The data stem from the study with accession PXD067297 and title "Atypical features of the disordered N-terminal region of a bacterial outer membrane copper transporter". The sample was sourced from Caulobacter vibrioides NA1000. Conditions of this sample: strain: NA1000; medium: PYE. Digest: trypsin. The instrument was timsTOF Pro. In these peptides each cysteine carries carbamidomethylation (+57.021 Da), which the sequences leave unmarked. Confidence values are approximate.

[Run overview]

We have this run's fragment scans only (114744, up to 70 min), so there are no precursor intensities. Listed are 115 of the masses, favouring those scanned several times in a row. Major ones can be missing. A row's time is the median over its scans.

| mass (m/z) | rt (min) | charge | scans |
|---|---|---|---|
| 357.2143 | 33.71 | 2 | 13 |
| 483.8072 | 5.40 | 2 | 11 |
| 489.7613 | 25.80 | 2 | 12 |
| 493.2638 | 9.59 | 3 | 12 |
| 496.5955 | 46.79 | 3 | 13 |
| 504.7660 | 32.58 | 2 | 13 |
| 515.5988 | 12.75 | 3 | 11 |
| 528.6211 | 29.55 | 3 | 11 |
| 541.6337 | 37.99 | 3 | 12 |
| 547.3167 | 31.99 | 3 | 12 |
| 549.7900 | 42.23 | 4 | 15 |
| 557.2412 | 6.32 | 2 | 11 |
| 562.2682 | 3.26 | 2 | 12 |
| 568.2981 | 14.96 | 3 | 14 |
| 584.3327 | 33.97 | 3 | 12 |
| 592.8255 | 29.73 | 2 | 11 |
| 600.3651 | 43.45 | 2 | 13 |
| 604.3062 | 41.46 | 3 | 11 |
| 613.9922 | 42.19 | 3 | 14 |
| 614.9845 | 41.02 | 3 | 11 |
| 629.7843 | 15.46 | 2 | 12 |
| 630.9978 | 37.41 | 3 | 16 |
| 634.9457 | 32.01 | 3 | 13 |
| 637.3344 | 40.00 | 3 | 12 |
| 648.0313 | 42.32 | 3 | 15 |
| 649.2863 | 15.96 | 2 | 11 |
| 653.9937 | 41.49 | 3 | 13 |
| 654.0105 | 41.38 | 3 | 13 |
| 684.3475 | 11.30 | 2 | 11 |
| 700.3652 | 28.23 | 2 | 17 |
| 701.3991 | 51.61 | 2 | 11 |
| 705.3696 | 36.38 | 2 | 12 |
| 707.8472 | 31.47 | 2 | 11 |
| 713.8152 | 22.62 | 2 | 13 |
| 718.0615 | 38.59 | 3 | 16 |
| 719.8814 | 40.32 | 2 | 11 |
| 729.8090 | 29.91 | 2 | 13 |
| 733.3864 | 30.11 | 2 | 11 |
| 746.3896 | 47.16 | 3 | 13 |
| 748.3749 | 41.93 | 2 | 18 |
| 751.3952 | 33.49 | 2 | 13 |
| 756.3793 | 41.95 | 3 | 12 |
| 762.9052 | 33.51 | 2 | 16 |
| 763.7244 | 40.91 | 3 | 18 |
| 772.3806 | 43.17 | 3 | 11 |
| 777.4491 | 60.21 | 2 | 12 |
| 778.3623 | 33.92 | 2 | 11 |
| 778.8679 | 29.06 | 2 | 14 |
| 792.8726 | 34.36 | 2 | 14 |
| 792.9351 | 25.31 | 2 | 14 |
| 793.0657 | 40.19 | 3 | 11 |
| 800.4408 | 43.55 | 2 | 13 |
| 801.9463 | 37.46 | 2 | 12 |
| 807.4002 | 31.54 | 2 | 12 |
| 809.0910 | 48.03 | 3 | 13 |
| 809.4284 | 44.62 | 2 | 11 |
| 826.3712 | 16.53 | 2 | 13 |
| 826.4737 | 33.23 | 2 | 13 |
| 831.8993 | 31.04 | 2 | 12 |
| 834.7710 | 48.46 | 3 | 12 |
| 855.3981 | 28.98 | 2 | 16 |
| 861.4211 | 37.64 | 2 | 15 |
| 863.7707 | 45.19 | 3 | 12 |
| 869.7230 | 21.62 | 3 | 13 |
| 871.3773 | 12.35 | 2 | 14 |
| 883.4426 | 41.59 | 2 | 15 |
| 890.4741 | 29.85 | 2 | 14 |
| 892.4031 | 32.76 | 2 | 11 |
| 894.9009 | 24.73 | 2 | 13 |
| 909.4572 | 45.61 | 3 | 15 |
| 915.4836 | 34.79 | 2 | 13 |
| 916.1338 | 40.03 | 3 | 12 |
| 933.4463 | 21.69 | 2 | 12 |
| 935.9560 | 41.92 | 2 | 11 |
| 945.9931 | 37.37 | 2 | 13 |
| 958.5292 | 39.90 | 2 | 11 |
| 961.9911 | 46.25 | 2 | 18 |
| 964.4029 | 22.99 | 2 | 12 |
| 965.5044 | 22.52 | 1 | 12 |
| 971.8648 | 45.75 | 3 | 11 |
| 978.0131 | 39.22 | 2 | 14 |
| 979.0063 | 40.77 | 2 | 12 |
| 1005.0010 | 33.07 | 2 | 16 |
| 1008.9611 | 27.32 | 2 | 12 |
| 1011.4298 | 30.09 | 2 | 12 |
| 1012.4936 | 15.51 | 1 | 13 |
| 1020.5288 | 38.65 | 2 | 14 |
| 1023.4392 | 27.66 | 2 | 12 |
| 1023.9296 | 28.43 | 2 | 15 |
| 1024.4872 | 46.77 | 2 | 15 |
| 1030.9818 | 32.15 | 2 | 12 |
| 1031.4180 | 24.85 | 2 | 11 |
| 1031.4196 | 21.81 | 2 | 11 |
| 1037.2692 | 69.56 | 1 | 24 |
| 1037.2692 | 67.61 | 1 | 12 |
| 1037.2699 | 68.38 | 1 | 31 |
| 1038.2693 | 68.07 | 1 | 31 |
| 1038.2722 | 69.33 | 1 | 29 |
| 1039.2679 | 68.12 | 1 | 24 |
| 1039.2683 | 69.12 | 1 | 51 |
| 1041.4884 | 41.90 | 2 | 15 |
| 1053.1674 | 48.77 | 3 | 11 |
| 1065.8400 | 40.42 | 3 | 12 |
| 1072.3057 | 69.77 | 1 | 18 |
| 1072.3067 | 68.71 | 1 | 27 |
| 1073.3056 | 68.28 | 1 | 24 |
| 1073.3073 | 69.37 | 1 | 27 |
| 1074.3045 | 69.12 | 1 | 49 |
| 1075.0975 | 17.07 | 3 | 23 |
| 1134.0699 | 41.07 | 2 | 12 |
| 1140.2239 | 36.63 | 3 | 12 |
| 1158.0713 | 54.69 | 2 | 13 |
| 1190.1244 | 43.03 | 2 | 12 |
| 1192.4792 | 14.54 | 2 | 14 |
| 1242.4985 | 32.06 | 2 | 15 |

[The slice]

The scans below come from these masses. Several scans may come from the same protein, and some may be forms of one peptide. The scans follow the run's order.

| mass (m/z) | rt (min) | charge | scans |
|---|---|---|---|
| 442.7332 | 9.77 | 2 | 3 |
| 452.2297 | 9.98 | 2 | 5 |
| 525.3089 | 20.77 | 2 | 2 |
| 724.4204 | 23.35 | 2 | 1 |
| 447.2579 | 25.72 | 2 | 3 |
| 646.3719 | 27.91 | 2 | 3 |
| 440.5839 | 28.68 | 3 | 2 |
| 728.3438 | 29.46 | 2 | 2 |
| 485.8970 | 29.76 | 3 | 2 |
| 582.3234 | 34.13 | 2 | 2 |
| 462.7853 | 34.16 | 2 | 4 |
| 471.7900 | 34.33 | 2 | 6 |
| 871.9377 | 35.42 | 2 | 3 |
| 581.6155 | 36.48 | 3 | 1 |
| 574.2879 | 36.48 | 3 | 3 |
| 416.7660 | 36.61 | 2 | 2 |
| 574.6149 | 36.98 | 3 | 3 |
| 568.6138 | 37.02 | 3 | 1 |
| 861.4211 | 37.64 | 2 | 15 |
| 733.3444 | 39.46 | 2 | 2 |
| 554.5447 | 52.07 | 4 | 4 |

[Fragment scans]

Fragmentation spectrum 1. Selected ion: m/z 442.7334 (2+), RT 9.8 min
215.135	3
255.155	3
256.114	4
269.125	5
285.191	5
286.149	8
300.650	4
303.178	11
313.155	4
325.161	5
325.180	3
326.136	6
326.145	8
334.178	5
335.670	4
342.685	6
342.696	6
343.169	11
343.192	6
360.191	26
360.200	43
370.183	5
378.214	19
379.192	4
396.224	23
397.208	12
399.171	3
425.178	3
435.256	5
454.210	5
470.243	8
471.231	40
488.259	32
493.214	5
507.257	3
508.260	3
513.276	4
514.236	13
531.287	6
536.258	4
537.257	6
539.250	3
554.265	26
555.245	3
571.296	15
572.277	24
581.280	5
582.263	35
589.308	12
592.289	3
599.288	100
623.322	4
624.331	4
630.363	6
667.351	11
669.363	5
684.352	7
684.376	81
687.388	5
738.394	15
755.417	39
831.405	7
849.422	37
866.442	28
Best candidate: EALT(-18.01)QGQR
Conf.: 0.80
From: TonB-dependent receptor (CCNA_02910, A0A0H3CBS1), if the peptide is right
Matched peaks:
- internal T(-18.01)QG, 269.125
- y5++, 286.149
- y2, 303.178
- y6-NH3++, 334.178
- y6++, 342.696
- y3-NH3, 343.169
- y3, 360.200
- y7++, 378.214
- b4-H2O, 379.192
- internal ALT(-18.01)Q, 396.224
- b4, 397.208
- y4-NH3, 471.231
- y4, 488.259
- b5-H2O, 507.257
- y5-NH3, 554.265
- y5, 571.296
- y6-NH3, 667.351
- y6, 684.376
- y7-NH3, 738.394
- y7, 755.417

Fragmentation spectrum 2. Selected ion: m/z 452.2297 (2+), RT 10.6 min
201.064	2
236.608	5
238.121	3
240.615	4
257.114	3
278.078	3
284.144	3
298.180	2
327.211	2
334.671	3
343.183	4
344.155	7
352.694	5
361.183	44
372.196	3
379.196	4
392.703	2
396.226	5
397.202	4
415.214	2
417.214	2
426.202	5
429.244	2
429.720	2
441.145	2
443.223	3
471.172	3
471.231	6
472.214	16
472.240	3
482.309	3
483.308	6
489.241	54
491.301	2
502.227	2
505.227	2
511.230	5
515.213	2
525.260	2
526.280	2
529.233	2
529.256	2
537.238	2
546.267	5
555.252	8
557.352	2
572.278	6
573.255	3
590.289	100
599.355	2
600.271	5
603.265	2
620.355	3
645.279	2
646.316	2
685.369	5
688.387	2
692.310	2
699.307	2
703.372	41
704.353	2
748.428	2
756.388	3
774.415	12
Best candidate: EALTQGQ(+0.98)R
Conf.: 0.95
From: TonB-dependent receptor (CCNA_02910, A0A0H3CBS1)
Matched peaks:
- y4-NH3++, 236.608
- y6-H2O++, 343.183
- y3-NH3, 344.155
- y3, 361.183
- y7-NH3++, 379.196
- b4, 415.214
- parent-H2O++, 443.223
- y4-H2O, 471.231
- y4-NH3, 472.214
- y4, 489.241
- y5-H2O, 572.278
- y5, 590.289
- y6-H2O, 685.369
- y6, 703.372
- y7, 774.415

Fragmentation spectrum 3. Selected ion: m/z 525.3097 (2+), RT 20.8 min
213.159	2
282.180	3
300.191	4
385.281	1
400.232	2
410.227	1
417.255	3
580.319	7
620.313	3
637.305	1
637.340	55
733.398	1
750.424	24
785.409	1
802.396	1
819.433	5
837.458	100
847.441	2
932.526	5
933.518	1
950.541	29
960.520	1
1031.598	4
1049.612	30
Best candidate: VLSLGYNKR
Conf.: 0.99
From: TonB-dependent receptor (CCNA_02910, A0A0H3CBS1)
Matched peaks:
- b2, 213.159
- b3-H2O, 282.180
- b3, 300.191
- y3-NH3, 400.232
- y7-H2O++, 410.227
- y3, 417.255
- y4, 580.319
- y5-NH3, 620.313
- y5, 637.340
- y6-NH3, 733.398
- y6, 750.424
- y7, 837.458
- y8-H2O, 932.526
- y8-NH3, 933.518
- y8, 950.541
- parent, 1049.612

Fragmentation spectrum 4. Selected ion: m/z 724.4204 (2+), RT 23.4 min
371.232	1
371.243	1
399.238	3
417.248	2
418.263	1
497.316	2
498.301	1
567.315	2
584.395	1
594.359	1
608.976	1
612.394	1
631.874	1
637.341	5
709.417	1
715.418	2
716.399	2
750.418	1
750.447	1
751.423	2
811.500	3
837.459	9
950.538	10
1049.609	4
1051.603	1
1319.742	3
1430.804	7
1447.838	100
Compared with scan 3, this peptide measures about 398.22 Da heavier. The peaks in common include scan 3's y5, y6, y7 and y8.
Best candidate: KGNVVLSLGYNKR
Conf.: 0.99
From: TonB-dependent receptor (CCNA_02910, A0A0H3CBS1)
Matched peaks:
- a4, 371.243
- b4, 399.238
- b5, 498.301
- b6-NH3, 594.359
- y11++, 631.874
- y5, 637.341
- parent-H2O++, 715.418
- y6, 750.418
- b8, 811.500
- y7, 837.459
- y8, 950.538
- y9, 1049.609
- y12, 1319.742
- parent, 1447.838

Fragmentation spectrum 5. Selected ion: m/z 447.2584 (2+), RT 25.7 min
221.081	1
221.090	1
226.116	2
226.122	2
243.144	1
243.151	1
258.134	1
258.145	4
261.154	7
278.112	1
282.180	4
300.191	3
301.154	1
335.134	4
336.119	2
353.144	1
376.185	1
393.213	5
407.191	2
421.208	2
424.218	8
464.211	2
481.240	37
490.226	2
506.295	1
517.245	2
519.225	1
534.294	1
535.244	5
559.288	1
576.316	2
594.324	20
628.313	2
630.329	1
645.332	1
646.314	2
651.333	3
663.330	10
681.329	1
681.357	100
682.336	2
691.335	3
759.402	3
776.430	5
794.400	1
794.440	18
Relative to scan 3, this peptide measures about 156.10 Da lighter. Recurring here: that scan's b3. Shifted by that mass: scan 3's y3 to 261.154 (y2 here), y4 to 424.218 (y3 here), y5 to 481.240 (y4 here), y6 to 594.324 (y5 here), y7 to 681.357 (y6 here).
Best candidate: VLSLGYNK
Conf.: 0.99
From: TonB-dependent receptor (CCNA_02910, A0A0H3CBS1)
Matched peaks:
- internal GY, 221.090
- y2-H2O, 243.144
- internal SLG, 258.145
- y2, 261.154
- internal YN, 278.112
- b3-H2O, 282.180
- b3, 300.191
- internal GYN, 335.134
- y3-NH3, 407.191
- internal SLGY, 421.208
- y3, 424.218
- y4-NH3, 464.211
- y4, 481.240
- y5, 594.324
- y6, 681.357
- y7-H2O, 776.430
- y7, 794.440

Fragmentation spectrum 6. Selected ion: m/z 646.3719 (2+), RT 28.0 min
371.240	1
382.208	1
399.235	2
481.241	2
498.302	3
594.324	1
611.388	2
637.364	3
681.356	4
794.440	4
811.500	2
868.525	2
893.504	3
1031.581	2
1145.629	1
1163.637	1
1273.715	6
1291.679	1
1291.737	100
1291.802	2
Against scan 4, the neutral mass is about 156.10 Da lighter. Shared peaks include that scan's b4, b5 and b8. Moved by the same mass: that scan's y5 to 481.241 (y4 here), y6 to 594.324 (y5 here), y7 to 681.356 (y6 here), y8 to 794.440 (y7 here), y9 to 893.504 (y8 here).
Best candidate: KGNVVLSLGYNK
Conf.: 0.99
From: TonB-dependent receptor (CCNA_02910, A0A0H3CBS1)
Matched peaks:
- a4, 371.240
- b4-NH3, 382.208
- b4, 399.235
- y4, 481.241
- b5, 498.302
- y5, 594.324
- b6, 611.388
- parent-H2O++, 637.364
- y6, 681.356
- y7, 794.440
- b8, 811.500
- b9, 868.525
- y8, 893.504
- b10, 1031.581
- b11, 1145.629
- y11, 1163.637
- parent, 1291.737

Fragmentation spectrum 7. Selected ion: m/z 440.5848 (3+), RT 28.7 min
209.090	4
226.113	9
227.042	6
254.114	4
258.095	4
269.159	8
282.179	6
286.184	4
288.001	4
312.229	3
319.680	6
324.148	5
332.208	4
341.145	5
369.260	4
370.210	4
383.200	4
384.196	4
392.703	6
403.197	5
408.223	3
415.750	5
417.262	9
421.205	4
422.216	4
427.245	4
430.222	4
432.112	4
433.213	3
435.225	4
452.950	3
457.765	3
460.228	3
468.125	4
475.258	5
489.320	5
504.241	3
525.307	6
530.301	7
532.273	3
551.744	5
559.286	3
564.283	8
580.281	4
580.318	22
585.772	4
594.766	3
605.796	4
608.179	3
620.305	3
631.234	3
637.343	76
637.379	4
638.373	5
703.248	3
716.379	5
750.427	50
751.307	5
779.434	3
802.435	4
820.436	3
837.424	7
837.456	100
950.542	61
Compared with scan 4, this peptide measures about 128.09 Da lighter. The peaks in common include scan 4's y5, y6, y7 and y8. Shifted by that mass: scan 4's b5 to 370.210 (b4 here).
Best candidate: GNVVLSLGYNKR
Conf.: 0.99
From: TonB-dependent receptor (CCNA_02910, A0A0H3CBS1)
Matched peaks:
- b3-NH3, 254.114
- y2-NH3, 286.184
- internal VVL, 312.229
- b4, 370.210
- y3, 417.262
- y9++, 525.307
- y4, 580.318
- y5-NH3, 620.305
- y5, 637.343
- y6, 750.427
- y7-NH3, 820.436
- y7, 837.456
- y8, 950.542

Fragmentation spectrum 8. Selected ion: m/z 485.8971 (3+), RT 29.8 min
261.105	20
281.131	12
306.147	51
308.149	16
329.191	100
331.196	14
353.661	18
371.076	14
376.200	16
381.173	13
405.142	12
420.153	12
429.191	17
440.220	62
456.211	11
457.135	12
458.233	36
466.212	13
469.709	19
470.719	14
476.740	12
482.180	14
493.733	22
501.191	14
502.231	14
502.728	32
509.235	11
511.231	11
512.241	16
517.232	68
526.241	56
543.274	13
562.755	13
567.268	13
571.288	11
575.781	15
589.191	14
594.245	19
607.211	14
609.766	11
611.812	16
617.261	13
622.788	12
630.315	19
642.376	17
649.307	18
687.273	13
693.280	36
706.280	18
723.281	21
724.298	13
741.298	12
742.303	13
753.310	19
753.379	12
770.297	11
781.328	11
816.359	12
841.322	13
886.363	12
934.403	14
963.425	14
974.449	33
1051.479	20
Best candidate: TGFVPSGSGAIEPGR, carrying an aluminium ion in place of three protons (+23.958 Da) at an undetermined site
Conf.: 0.30
From: TonB-dependent receptor (CCNA_02910, A0A0H3CBS1), if the peptide is right
Matched peaks:
- b3, 306.147
- y3, 329.191
- y7-NH3++, 353.661
- y11-H2O++, 517.232
- y11++, 526.241
- y12-NH3++, 567.268
- b6-H2O, 571.288
- y12++, 575.781
- y13++, 649.307
- y11, 1051.479

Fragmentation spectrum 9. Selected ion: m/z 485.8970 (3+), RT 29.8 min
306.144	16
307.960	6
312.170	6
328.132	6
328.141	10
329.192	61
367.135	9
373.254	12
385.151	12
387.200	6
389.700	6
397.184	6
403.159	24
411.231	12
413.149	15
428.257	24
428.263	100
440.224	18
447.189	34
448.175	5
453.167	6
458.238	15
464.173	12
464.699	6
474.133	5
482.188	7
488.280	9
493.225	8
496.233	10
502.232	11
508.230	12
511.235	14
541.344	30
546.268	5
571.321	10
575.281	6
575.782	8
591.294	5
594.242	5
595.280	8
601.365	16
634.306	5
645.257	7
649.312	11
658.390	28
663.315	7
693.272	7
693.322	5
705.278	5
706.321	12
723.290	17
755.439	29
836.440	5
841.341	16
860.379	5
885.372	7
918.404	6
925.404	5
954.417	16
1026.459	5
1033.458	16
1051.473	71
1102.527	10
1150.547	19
Best candidate: TGFVPSGSGAIEPGR with an aluminium ion in place of three protons (+23.958 Da); the site is not settled
Conf.: 0.90
From: TonB-dependent receptor (CCNA_02910, A0A0H3CBS1)
Matched peaks:
- b3, 306.144
- y3-NH3, 312.170
- y3, 329.192
- b4-H2O, 387.200
- y4, 482.188
- y12++, 575.782
- y5, 595.280
- y13++, 649.312
- y7-NH3, 706.321
- y10, 954.417
- y11-H2O, 1033.458
- y11, 1051.473
- y12, 1150.547

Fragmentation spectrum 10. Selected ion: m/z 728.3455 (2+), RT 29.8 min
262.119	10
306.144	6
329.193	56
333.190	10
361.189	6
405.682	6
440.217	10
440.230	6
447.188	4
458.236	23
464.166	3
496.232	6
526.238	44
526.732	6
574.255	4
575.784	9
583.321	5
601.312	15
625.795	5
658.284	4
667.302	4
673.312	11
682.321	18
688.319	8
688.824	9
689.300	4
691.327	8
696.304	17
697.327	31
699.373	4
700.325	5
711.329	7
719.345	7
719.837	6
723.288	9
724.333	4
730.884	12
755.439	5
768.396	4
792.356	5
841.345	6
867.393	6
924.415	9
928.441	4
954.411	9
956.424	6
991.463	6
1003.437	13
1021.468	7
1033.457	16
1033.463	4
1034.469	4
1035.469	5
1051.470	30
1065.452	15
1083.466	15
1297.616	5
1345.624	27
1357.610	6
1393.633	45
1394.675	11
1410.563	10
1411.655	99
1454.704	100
Same neutral mass and time as scan 9, whose b3, y3, y10, y11 and y12++ recur. So this is probably the same peptide, although on its own this scan gives no match.
Best candidate: unassigned

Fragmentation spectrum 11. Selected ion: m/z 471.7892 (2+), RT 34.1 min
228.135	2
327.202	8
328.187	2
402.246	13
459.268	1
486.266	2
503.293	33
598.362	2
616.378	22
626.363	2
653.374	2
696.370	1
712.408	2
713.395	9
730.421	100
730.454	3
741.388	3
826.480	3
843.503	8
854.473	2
Best candidate: VINLTGLGR
Conf.: 0.99
From: TonB-dependent receptor (CCNA_02910, A0A0H3CBS1)
Matched peaks:
- internal IN, 228.135
- b3, 327.202
- y4, 402.246
- y5-NH3, 486.266
- y5, 503.293
- y6, 616.378
- y7-H2O, 712.408
- y7-NH3, 713.395
- y7, 730.421
- y8-NH3, 826.480
- y8, 843.503

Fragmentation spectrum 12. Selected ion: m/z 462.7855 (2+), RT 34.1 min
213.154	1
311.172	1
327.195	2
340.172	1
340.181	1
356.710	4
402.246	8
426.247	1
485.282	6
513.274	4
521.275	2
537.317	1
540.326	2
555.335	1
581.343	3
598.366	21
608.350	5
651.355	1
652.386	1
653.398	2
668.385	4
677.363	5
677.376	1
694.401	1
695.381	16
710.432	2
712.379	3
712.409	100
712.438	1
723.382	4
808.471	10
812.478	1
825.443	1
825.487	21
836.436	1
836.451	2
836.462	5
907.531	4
Compared with scan 11, this peptide measures about 18.01 Da lighter. Shared peaks include scan 11's y4. Shifted by that mass: that scan's y5 to 485.282, y6 to 598.366, y7 to 712.409, y8 to 825.487.
Best candidate: VINLT(-18.01)GLGR
Conf.: 0.90
From: TonB-dependent receptor (CCNA_02910, A0A0H3CBS1)
Matched peaks:
- internal NLT(-18.01), 311.172
- y7++, 356.710
- y4, 402.246
- y5, 485.282
- y6-NH3, 581.343
- y6, 598.366
- y7-H2O, 694.401
- y7-NH3, 695.381
- y7, 712.409
- y8-NH3, 808.471
- y8, 825.487

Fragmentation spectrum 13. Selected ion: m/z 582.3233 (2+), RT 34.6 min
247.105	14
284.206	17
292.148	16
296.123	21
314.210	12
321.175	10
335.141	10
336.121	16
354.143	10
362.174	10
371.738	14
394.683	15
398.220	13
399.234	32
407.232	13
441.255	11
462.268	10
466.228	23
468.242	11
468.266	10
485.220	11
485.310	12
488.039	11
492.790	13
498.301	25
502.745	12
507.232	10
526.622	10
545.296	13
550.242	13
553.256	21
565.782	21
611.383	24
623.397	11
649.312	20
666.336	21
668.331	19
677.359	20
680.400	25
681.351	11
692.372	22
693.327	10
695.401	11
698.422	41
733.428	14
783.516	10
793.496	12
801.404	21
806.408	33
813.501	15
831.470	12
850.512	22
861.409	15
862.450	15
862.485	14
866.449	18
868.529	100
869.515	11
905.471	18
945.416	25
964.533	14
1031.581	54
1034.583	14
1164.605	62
Relative to scan 6, the neutral mass is about 128.10 Da lighter. The peaks in common include that scan's b4, b5, b6, b9 and b10. Shifted by that mass: scan 6's y5 to 466.228 (y4 here), y6 to 553.256 (y5 here), y7 to 666.336 (y6 here).
Best candidate: KGNVVLSLGYN
Conf.: 0.99
From: TonB-dependent receptor (CCNA_02910, A0A0H3CBS1)
Matched peaks:
- y2, 296.123
- y3-NH3, 336.121
- b4, 399.234
- y4, 466.228
- b5, 498.301
- y5, 553.256
- b6, 611.383
- y6-NH3, 649.312
- y6, 666.336
- b7-H2O, 680.400
- b7, 698.422
- b8-H2O, 793.496
- b9-H2O, 850.512
- b9, 868.529
- b10, 1031.581

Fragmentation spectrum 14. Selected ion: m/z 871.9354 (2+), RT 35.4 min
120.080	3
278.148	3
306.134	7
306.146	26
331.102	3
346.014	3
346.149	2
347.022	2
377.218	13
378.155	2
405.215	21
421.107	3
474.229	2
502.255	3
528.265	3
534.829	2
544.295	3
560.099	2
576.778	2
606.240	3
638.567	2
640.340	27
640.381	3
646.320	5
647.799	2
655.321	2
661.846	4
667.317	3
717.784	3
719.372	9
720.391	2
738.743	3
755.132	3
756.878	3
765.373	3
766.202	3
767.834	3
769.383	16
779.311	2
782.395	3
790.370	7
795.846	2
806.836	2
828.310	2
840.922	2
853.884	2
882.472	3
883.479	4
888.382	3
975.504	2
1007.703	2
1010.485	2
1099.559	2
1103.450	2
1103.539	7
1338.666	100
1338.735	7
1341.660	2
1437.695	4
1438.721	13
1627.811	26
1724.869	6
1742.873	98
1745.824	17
Against scan 9, the neutral mass is about 287.19 Da heavier. The peaks in common include that scan's b3. Shifted by that mass, divided by the ion's charge: that scan's y4 to 769.383 (y7 here), y5 to 882.472 (y8 here), y11 to 1338.666 (y14 here), y12++ to 719.372 (y15++ here).
Best candidate: TGFVPSGSGAIEPGRVDP
Conf.: 0.90
From: TonB-dependent receptor (CCNA_02910, A0A0H3CBS1)
Matched peaks:
- immonium F, 120.080
- a3, 278.148
- b3, 306.146
- a4, 377.218
- b4, 405.215
- y6, 640.340
- b7, 646.320
- y15++, 719.372
- y7, 769.383
- b9, 790.370
- y8, 882.472
- b12, 1103.539
- y14, 1338.666
- b17, 1627.811
- parent, 1742.873

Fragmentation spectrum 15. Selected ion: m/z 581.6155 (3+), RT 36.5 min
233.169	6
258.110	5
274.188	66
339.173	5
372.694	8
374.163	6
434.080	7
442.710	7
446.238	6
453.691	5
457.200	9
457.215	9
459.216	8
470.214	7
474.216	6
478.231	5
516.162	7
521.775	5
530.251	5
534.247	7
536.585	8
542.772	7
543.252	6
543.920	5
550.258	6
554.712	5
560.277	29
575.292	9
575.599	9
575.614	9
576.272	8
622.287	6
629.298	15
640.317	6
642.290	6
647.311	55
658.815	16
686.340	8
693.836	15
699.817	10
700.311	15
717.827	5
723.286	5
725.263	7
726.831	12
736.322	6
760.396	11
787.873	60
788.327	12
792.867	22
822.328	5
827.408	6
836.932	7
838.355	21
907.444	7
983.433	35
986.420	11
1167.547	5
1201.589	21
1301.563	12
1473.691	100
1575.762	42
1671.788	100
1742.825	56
Best candidate: APTSADSALFLSNGDVR + a sodium ion in place of a proton (+21.982 Da) (site open)
Conf.: 0.90
From: TonB-dependent receptor (CCNA_02910, A0A0H3CBS1)
Matched peaks:
- y2, 274.188
- y4, 446.238
- y5-NH3, 543.252
- y5, 560.277
- parent-H2O+++, 575.614
- y6-H2O, 629.298
- y6, 647.311
- y13++, 693.836
- b8, 723.286
- y7, 760.396
- y15++, 787.873
- y16-H2O++, 827.408
- b10, 983.433
- y14, 1473.691
- y16, 1671.788
- parent, 1742.825

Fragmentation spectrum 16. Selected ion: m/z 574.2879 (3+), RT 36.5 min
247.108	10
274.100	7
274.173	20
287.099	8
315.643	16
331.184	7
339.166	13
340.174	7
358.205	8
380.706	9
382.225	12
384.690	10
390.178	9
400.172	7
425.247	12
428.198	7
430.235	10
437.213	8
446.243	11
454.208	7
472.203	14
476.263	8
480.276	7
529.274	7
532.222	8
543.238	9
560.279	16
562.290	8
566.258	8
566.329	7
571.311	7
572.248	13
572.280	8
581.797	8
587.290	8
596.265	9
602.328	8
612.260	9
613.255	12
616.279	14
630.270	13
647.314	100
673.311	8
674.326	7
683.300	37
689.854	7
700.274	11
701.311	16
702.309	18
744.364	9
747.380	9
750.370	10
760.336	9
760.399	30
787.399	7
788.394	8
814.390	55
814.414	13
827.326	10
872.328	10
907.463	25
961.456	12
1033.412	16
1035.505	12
Compared with scan 15, this peptide measures about 21.98 Da lighter. Recurring here: scan 15's y4, y5, y6 and y7. Moved by the same mass: that scan's b8 to 701.311, b10 to 961.456.
Best candidate: APTSADSALFLSNGDVR
Conf.: 0.99
From: TonB-dependent receptor (CCNA_02910, A0A0H3CBS1)
Matched peaks:
- internal NGD, 287.099
- y6-NH3++, 315.643
- b4-H2O, 339.166
- y7++, 380.706
- y4, 446.243
- internal PTSAD, 472.203
- b6, 543.238
- y5, 560.279
- b7-H2O, 612.260
- b7, 630.270
- y6, 647.314
- a8, 673.311
- y13-NH3++, 674.326
- b8-H2O, 683.300
- b8, 701.311
- y7, 760.399
- b9, 814.390
- y8, 907.463
- b10, 961.456

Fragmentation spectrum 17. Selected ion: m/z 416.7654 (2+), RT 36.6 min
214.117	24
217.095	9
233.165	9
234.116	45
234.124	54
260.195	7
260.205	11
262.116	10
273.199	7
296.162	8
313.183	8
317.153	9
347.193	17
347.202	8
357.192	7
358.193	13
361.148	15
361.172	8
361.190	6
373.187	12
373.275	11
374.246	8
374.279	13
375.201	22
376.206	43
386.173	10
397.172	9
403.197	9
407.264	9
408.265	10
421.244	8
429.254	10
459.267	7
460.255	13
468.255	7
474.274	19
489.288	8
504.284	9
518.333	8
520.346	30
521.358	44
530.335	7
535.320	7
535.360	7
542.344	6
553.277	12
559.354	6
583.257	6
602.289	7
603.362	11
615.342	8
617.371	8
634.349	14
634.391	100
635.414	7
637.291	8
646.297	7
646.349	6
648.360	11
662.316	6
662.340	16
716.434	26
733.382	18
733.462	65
Best candidate: VVNFILK
Conf.: 0.98
From: TonB-dependent receptor (CCNA_02910, A0A0H3CBS1)
Matched peaks:
- y2, 260.195
- b3-NH3, 296.162
- b3, 313.183
- y3, 373.275
- internal NFI, 375.201
- b4, 460.255
- y4, 520.346
- y5-NH3, 617.371
- y5, 634.391
- y6-NH3, 716.434
- y6, 733.462

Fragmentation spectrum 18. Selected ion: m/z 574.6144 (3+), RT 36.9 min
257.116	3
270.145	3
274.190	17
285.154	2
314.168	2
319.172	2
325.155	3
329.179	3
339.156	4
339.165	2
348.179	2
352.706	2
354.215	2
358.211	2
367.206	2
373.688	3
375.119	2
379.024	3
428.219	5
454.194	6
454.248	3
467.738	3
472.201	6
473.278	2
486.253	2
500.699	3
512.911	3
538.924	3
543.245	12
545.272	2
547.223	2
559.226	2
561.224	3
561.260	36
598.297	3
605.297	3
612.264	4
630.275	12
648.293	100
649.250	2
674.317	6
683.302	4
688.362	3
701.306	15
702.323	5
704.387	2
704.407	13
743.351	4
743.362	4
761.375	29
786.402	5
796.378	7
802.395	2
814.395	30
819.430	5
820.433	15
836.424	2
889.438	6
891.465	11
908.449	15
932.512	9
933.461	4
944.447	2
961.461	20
Relative to scan 16, this peptide measures about 0.98 Da heavier. The peaks in common include that scan's b6, b7, b8, b9 and b10. Moved by the same mass: scan 16's y5 to 561.260, y6 to 648.293, y7 to 761.375, y8 to 908.449.
Best candidate: APTSADSALFLSN(+0.98)GDVR
Conf.: 0.95
From: TonB-dependent receptor (CCNA_02910, A0A0H3CBS1)
Matched peaks:
- b3, 270.145
- y2, 274.190
- b4-H2O, 339.165
- b5, 428.219
- internal PTSAD, 472.201
- b6, 543.245
- y5, 561.260
- b7-H2O, 612.264
- b7, 630.275
- y6, 648.293
- b8-H2O, 683.302
- b8, 701.306
- y7-H2O, 743.362
- y7, 761.375
- a9, 786.402
- b9-H2O, 796.378
- b9, 814.395
- y8, 908.449
- b10, 961.461

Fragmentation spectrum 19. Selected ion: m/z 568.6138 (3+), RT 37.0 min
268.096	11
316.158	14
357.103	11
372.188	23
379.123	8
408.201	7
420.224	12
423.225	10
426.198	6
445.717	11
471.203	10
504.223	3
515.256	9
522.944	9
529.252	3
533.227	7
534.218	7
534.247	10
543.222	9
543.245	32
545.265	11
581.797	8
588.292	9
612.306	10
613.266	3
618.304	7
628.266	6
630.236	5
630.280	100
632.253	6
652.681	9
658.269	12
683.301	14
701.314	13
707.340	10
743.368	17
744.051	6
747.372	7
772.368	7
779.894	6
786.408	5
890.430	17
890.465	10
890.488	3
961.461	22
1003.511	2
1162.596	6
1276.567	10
Best candidate: APTSADSALFLSN(-17.03)GDVR
Conf.: 0.35
From: TonB-dependent receptor (CCNA_02910, A0A0H3CBS1), if the peptide is right
Matched peaks:
- internal SN(-17.03)GD, 357.103
- y7++, 372.188
- y8++, 445.717
- b6, 543.245
- y6-NH3, 613.266
- b7, 630.280
- b8-H2O, 683.301
- b8, 701.314
- y7, 743.368
- y8, 890.430
- b10, 961.461
- y9, 1003.511

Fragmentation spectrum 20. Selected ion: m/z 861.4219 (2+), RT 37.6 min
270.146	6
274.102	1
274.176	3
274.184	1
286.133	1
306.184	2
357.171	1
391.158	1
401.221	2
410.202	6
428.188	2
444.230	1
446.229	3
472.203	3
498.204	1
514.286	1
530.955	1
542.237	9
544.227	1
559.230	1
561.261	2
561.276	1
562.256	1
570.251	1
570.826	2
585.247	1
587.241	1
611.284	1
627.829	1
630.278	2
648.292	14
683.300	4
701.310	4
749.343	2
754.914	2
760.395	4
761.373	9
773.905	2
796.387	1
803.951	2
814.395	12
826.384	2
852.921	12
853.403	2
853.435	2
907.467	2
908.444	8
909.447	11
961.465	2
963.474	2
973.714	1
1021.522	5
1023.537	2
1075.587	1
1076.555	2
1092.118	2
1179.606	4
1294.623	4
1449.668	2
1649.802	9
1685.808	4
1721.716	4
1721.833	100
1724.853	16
The same neutral mass as scan 18, at another charge. Shared peaks include scan 18's b8, b9, b10, y2, y5, y6, y7 and y8.
Best candidate: APTSADSALFLSN(+0.98)GDVR
Conf.: 0.98
From: TonB-dependent receptor (CCNA_02910, A0A0H3CBS1)
Matched peaks:
- b3, 270.146
- internal SAD, 274.102
- y2, 274.184
- b4, 357.171
- b5-H2O, 410.202
- y4, 446.229
- internal PTSAD, 472.203
- y5-NH3, 544.227
- internal PTSADS, 559.230
- y5, 561.261
- b7, 630.278
- y6, 648.292
- b8-H2O, 683.300
- b8, 701.310
- y7, 761.373
- b9-H2O, 796.387
- b9, 814.395
- parent-NH3++, 852.921
- y8, 908.444
- b10, 961.465
- y9, 1021.522
- y11, 1179.606
- y12, 1294.623
- parent, 1721.833

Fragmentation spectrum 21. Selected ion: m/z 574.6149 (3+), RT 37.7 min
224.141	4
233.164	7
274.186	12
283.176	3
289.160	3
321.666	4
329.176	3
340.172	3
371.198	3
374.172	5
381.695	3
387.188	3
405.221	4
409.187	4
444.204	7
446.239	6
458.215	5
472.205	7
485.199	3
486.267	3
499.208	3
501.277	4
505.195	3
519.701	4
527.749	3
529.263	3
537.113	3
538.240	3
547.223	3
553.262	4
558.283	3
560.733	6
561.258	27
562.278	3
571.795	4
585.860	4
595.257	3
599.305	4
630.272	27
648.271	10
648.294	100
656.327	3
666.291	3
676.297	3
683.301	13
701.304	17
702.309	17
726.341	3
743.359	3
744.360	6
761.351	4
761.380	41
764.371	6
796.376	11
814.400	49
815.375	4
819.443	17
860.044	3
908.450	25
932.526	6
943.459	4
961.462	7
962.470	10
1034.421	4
Same precursor as scan 18. Recurring here: scan 18's b8, b9, b10, y2, y5, y6, y7 and y8.
Best candidate: APTSADSALFLSN(+0.98)GDVR
Conf.: 0.98
From: TonB-dependent receptor (CCNA_02910, A0A0H3CBS1)
Matched peaks:
- y2, 274.186
- y3-H2O, 371.198
- internal DSAL, 387.188
- y4, 446.239
- internal PTSAD, 472.205
- y5, 561.258
- b7, 630.272
- y6, 648.294
- b8-H2O, 683.301
- b8, 701.304
- y7-H2O, 743.359
- y7-NH3, 744.360
- y7, 761.380
- b9-H2O, 796.376
- b9, 814.400
- y8, 908.450
- b10-H2O, 943.459
- b10, 961.462

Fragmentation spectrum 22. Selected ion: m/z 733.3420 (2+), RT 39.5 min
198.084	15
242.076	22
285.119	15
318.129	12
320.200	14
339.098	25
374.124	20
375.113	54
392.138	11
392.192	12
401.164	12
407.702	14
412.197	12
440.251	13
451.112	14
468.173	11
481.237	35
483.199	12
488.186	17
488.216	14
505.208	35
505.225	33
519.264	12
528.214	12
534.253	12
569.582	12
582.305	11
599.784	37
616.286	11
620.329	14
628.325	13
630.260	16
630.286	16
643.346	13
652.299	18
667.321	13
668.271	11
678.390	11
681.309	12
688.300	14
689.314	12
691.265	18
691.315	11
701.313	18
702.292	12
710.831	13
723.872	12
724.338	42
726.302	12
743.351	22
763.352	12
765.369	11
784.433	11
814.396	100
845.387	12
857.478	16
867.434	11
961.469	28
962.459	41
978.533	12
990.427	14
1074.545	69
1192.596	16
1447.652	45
Compared with scan 16, the neutral mass is about 255.17 Da lighter. Recurring here: scan 16's b7, b8, b9 and b10. Shifted by that mass: that scan's y6 to 392.138 (y4 here), y7 to 505.225 (y5 here), y8 to 652.299 (y6 here).
Best candidate: APTSADSALFLSNGD
Conf.: 0.75
From: TonB-dependent receptor (CCNA_02910, A0A0H3CBS1), if the peptide is right
Matched peaks:
- y4-H2O, 374.124
- y4-NH3, 375.113
- y4, 392.138
- y5, 505.225
- b7, 630.260
- y6, 652.299
- b8, 701.313
- parent-H2O++, 724.338
- y7, 765.369
- b9, 814.396
- b10, 961.469
- b11, 1074.545

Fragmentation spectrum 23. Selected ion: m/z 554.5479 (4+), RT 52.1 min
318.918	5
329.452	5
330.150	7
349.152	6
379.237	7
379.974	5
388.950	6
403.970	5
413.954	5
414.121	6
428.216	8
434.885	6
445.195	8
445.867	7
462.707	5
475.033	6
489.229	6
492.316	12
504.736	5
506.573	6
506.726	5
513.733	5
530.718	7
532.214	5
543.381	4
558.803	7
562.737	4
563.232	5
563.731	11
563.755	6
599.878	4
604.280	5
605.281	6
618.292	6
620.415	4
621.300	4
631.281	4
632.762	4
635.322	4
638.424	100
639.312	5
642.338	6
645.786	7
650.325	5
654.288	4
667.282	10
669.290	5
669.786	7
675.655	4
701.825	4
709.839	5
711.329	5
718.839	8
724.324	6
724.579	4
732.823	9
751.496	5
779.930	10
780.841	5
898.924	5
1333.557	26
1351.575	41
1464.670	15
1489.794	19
Best candidate: QTPTTQAGSVDLNLIPPALIK with a potassium ion in place of a proton (+37.956 Da); the site is not settled
Conf.: 0.40
From: TonB-dependent receptor (CCNA_02910, A0A0H3CBS1), if the peptide is right
Matched peaks:
- b4, 428.216
- internal PPALI, 492.316
- y6, 638.424
- b6-H2O, 639.312
- b7-NH3, 711.329
- y7, 751.496
- y15++, 779.930
- b13-H2O, 1333.557
- b13, 1351.575
- b14, 1464.670

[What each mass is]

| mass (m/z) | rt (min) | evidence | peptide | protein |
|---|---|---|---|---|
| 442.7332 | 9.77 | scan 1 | EALT(-18.01)QGQR (uncertain) | TonB-dependent receptor (A0A0H3CBS1), if the peptide is right |
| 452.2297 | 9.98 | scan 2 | EALTQGQ(+0.98)R | TonB-dependent receptor (A0A0H3CBS1) |
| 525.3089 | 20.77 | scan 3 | VLSLGYNKR | TonB-dependent receptor (A0A0H3CBS1) |
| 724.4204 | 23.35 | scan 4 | KGNVVLSLGYNKR | TonB-dependent receptor (A0A0H3CBS1) |
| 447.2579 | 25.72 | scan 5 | VLSLGYNK | TonB-dependent receptor (A0A0H3CBS1) |
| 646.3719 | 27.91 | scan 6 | KGNVVLSLGYNK | TonB-dependent receptor (A0A0H3CBS1) |
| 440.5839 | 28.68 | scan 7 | GNVVLSLGYNKR | TonB-dependent receptor (A0A0H3CBS1) |
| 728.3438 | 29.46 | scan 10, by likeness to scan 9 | TGFVPSGSGAIEPGR with an aluminium ion in place of three protons (+23.958 Da) (unlocalised) | TonB-dependent receptor (A0A0H3CBS1) |
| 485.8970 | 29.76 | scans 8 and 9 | TGFVPSGSGAIEPGR and an aluminium ion in place of three protons (+23.958 Da), position not fixed by the fragments | TonB-dependent receptor (A0A0H3CBS1) |
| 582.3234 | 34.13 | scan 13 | KGNVVLSLGYN | TonB-dependent receptor (A0A0H3CBS1) |
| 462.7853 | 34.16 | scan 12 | VINLT(-18.01)GLGR | TonB-dependent receptor (A0A0H3CBS1) |
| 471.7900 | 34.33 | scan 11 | VINLTGLGR | TonB-dependent receptor (A0A0H3CBS1) |
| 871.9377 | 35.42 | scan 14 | TGFVPSGSGAIEPGRVDP | TonB-dependent receptor (A0A0H3CBS1) |
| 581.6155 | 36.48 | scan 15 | APTSADSALFLSNGDVR + a sodium ion in place of a proton (+21.982 Da) (site open) | TonB-dependent receptor (A0A0H3CBS1) |
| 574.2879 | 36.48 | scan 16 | APTSADSALFLSNGDVR | TonB-dependent receptor (A0A0H3CBS1) |
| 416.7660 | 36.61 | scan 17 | VVNFILK | TonB-dependent receptor (A0A0H3CBS1) |
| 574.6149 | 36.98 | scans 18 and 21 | APTSADSALFLSN(+0.98)GDVR | TonB-dependent receptor (A0A0H3CBS1) |
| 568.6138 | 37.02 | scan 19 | APTSADSALFLSN(-17.03)GDVR (only a guess) | TonB-dependent receptor (A0A0H3CBS1), if the peptide is right |
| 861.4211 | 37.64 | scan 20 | APTSADSALFLSN(+0.98)GDVR | TonB-dependent receptor (A0A0H3CBS1) |
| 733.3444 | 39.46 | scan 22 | APTSADSALFLSNGD (uncertain) | TonB-dependent receptor (A0A0H3CBS1), if the peptide is right |
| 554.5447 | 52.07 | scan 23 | QTPTTQAGSVDLNLIPPALIK plus a potassium ion in place of a proton (+37.956 Da), site not determined (only a guess) | TonB-dependent receptor (A0A0H3CBS1), if the peptide is right |

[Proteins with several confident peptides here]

- Scans 2, 3, 4, 5, 6, 7, 9, 11, 12, 13, 14, 15, 16, 17, 18, 20 and 21: 12 peptides of TonB-dependent receptor (CCNA_02910, A0A0H3CBS1). These scans cover residues 163-169, 206-226, 241-258 and 264-289 of its 979 residues. Scans 1, 8, 19, 22 and 23 may belong here too.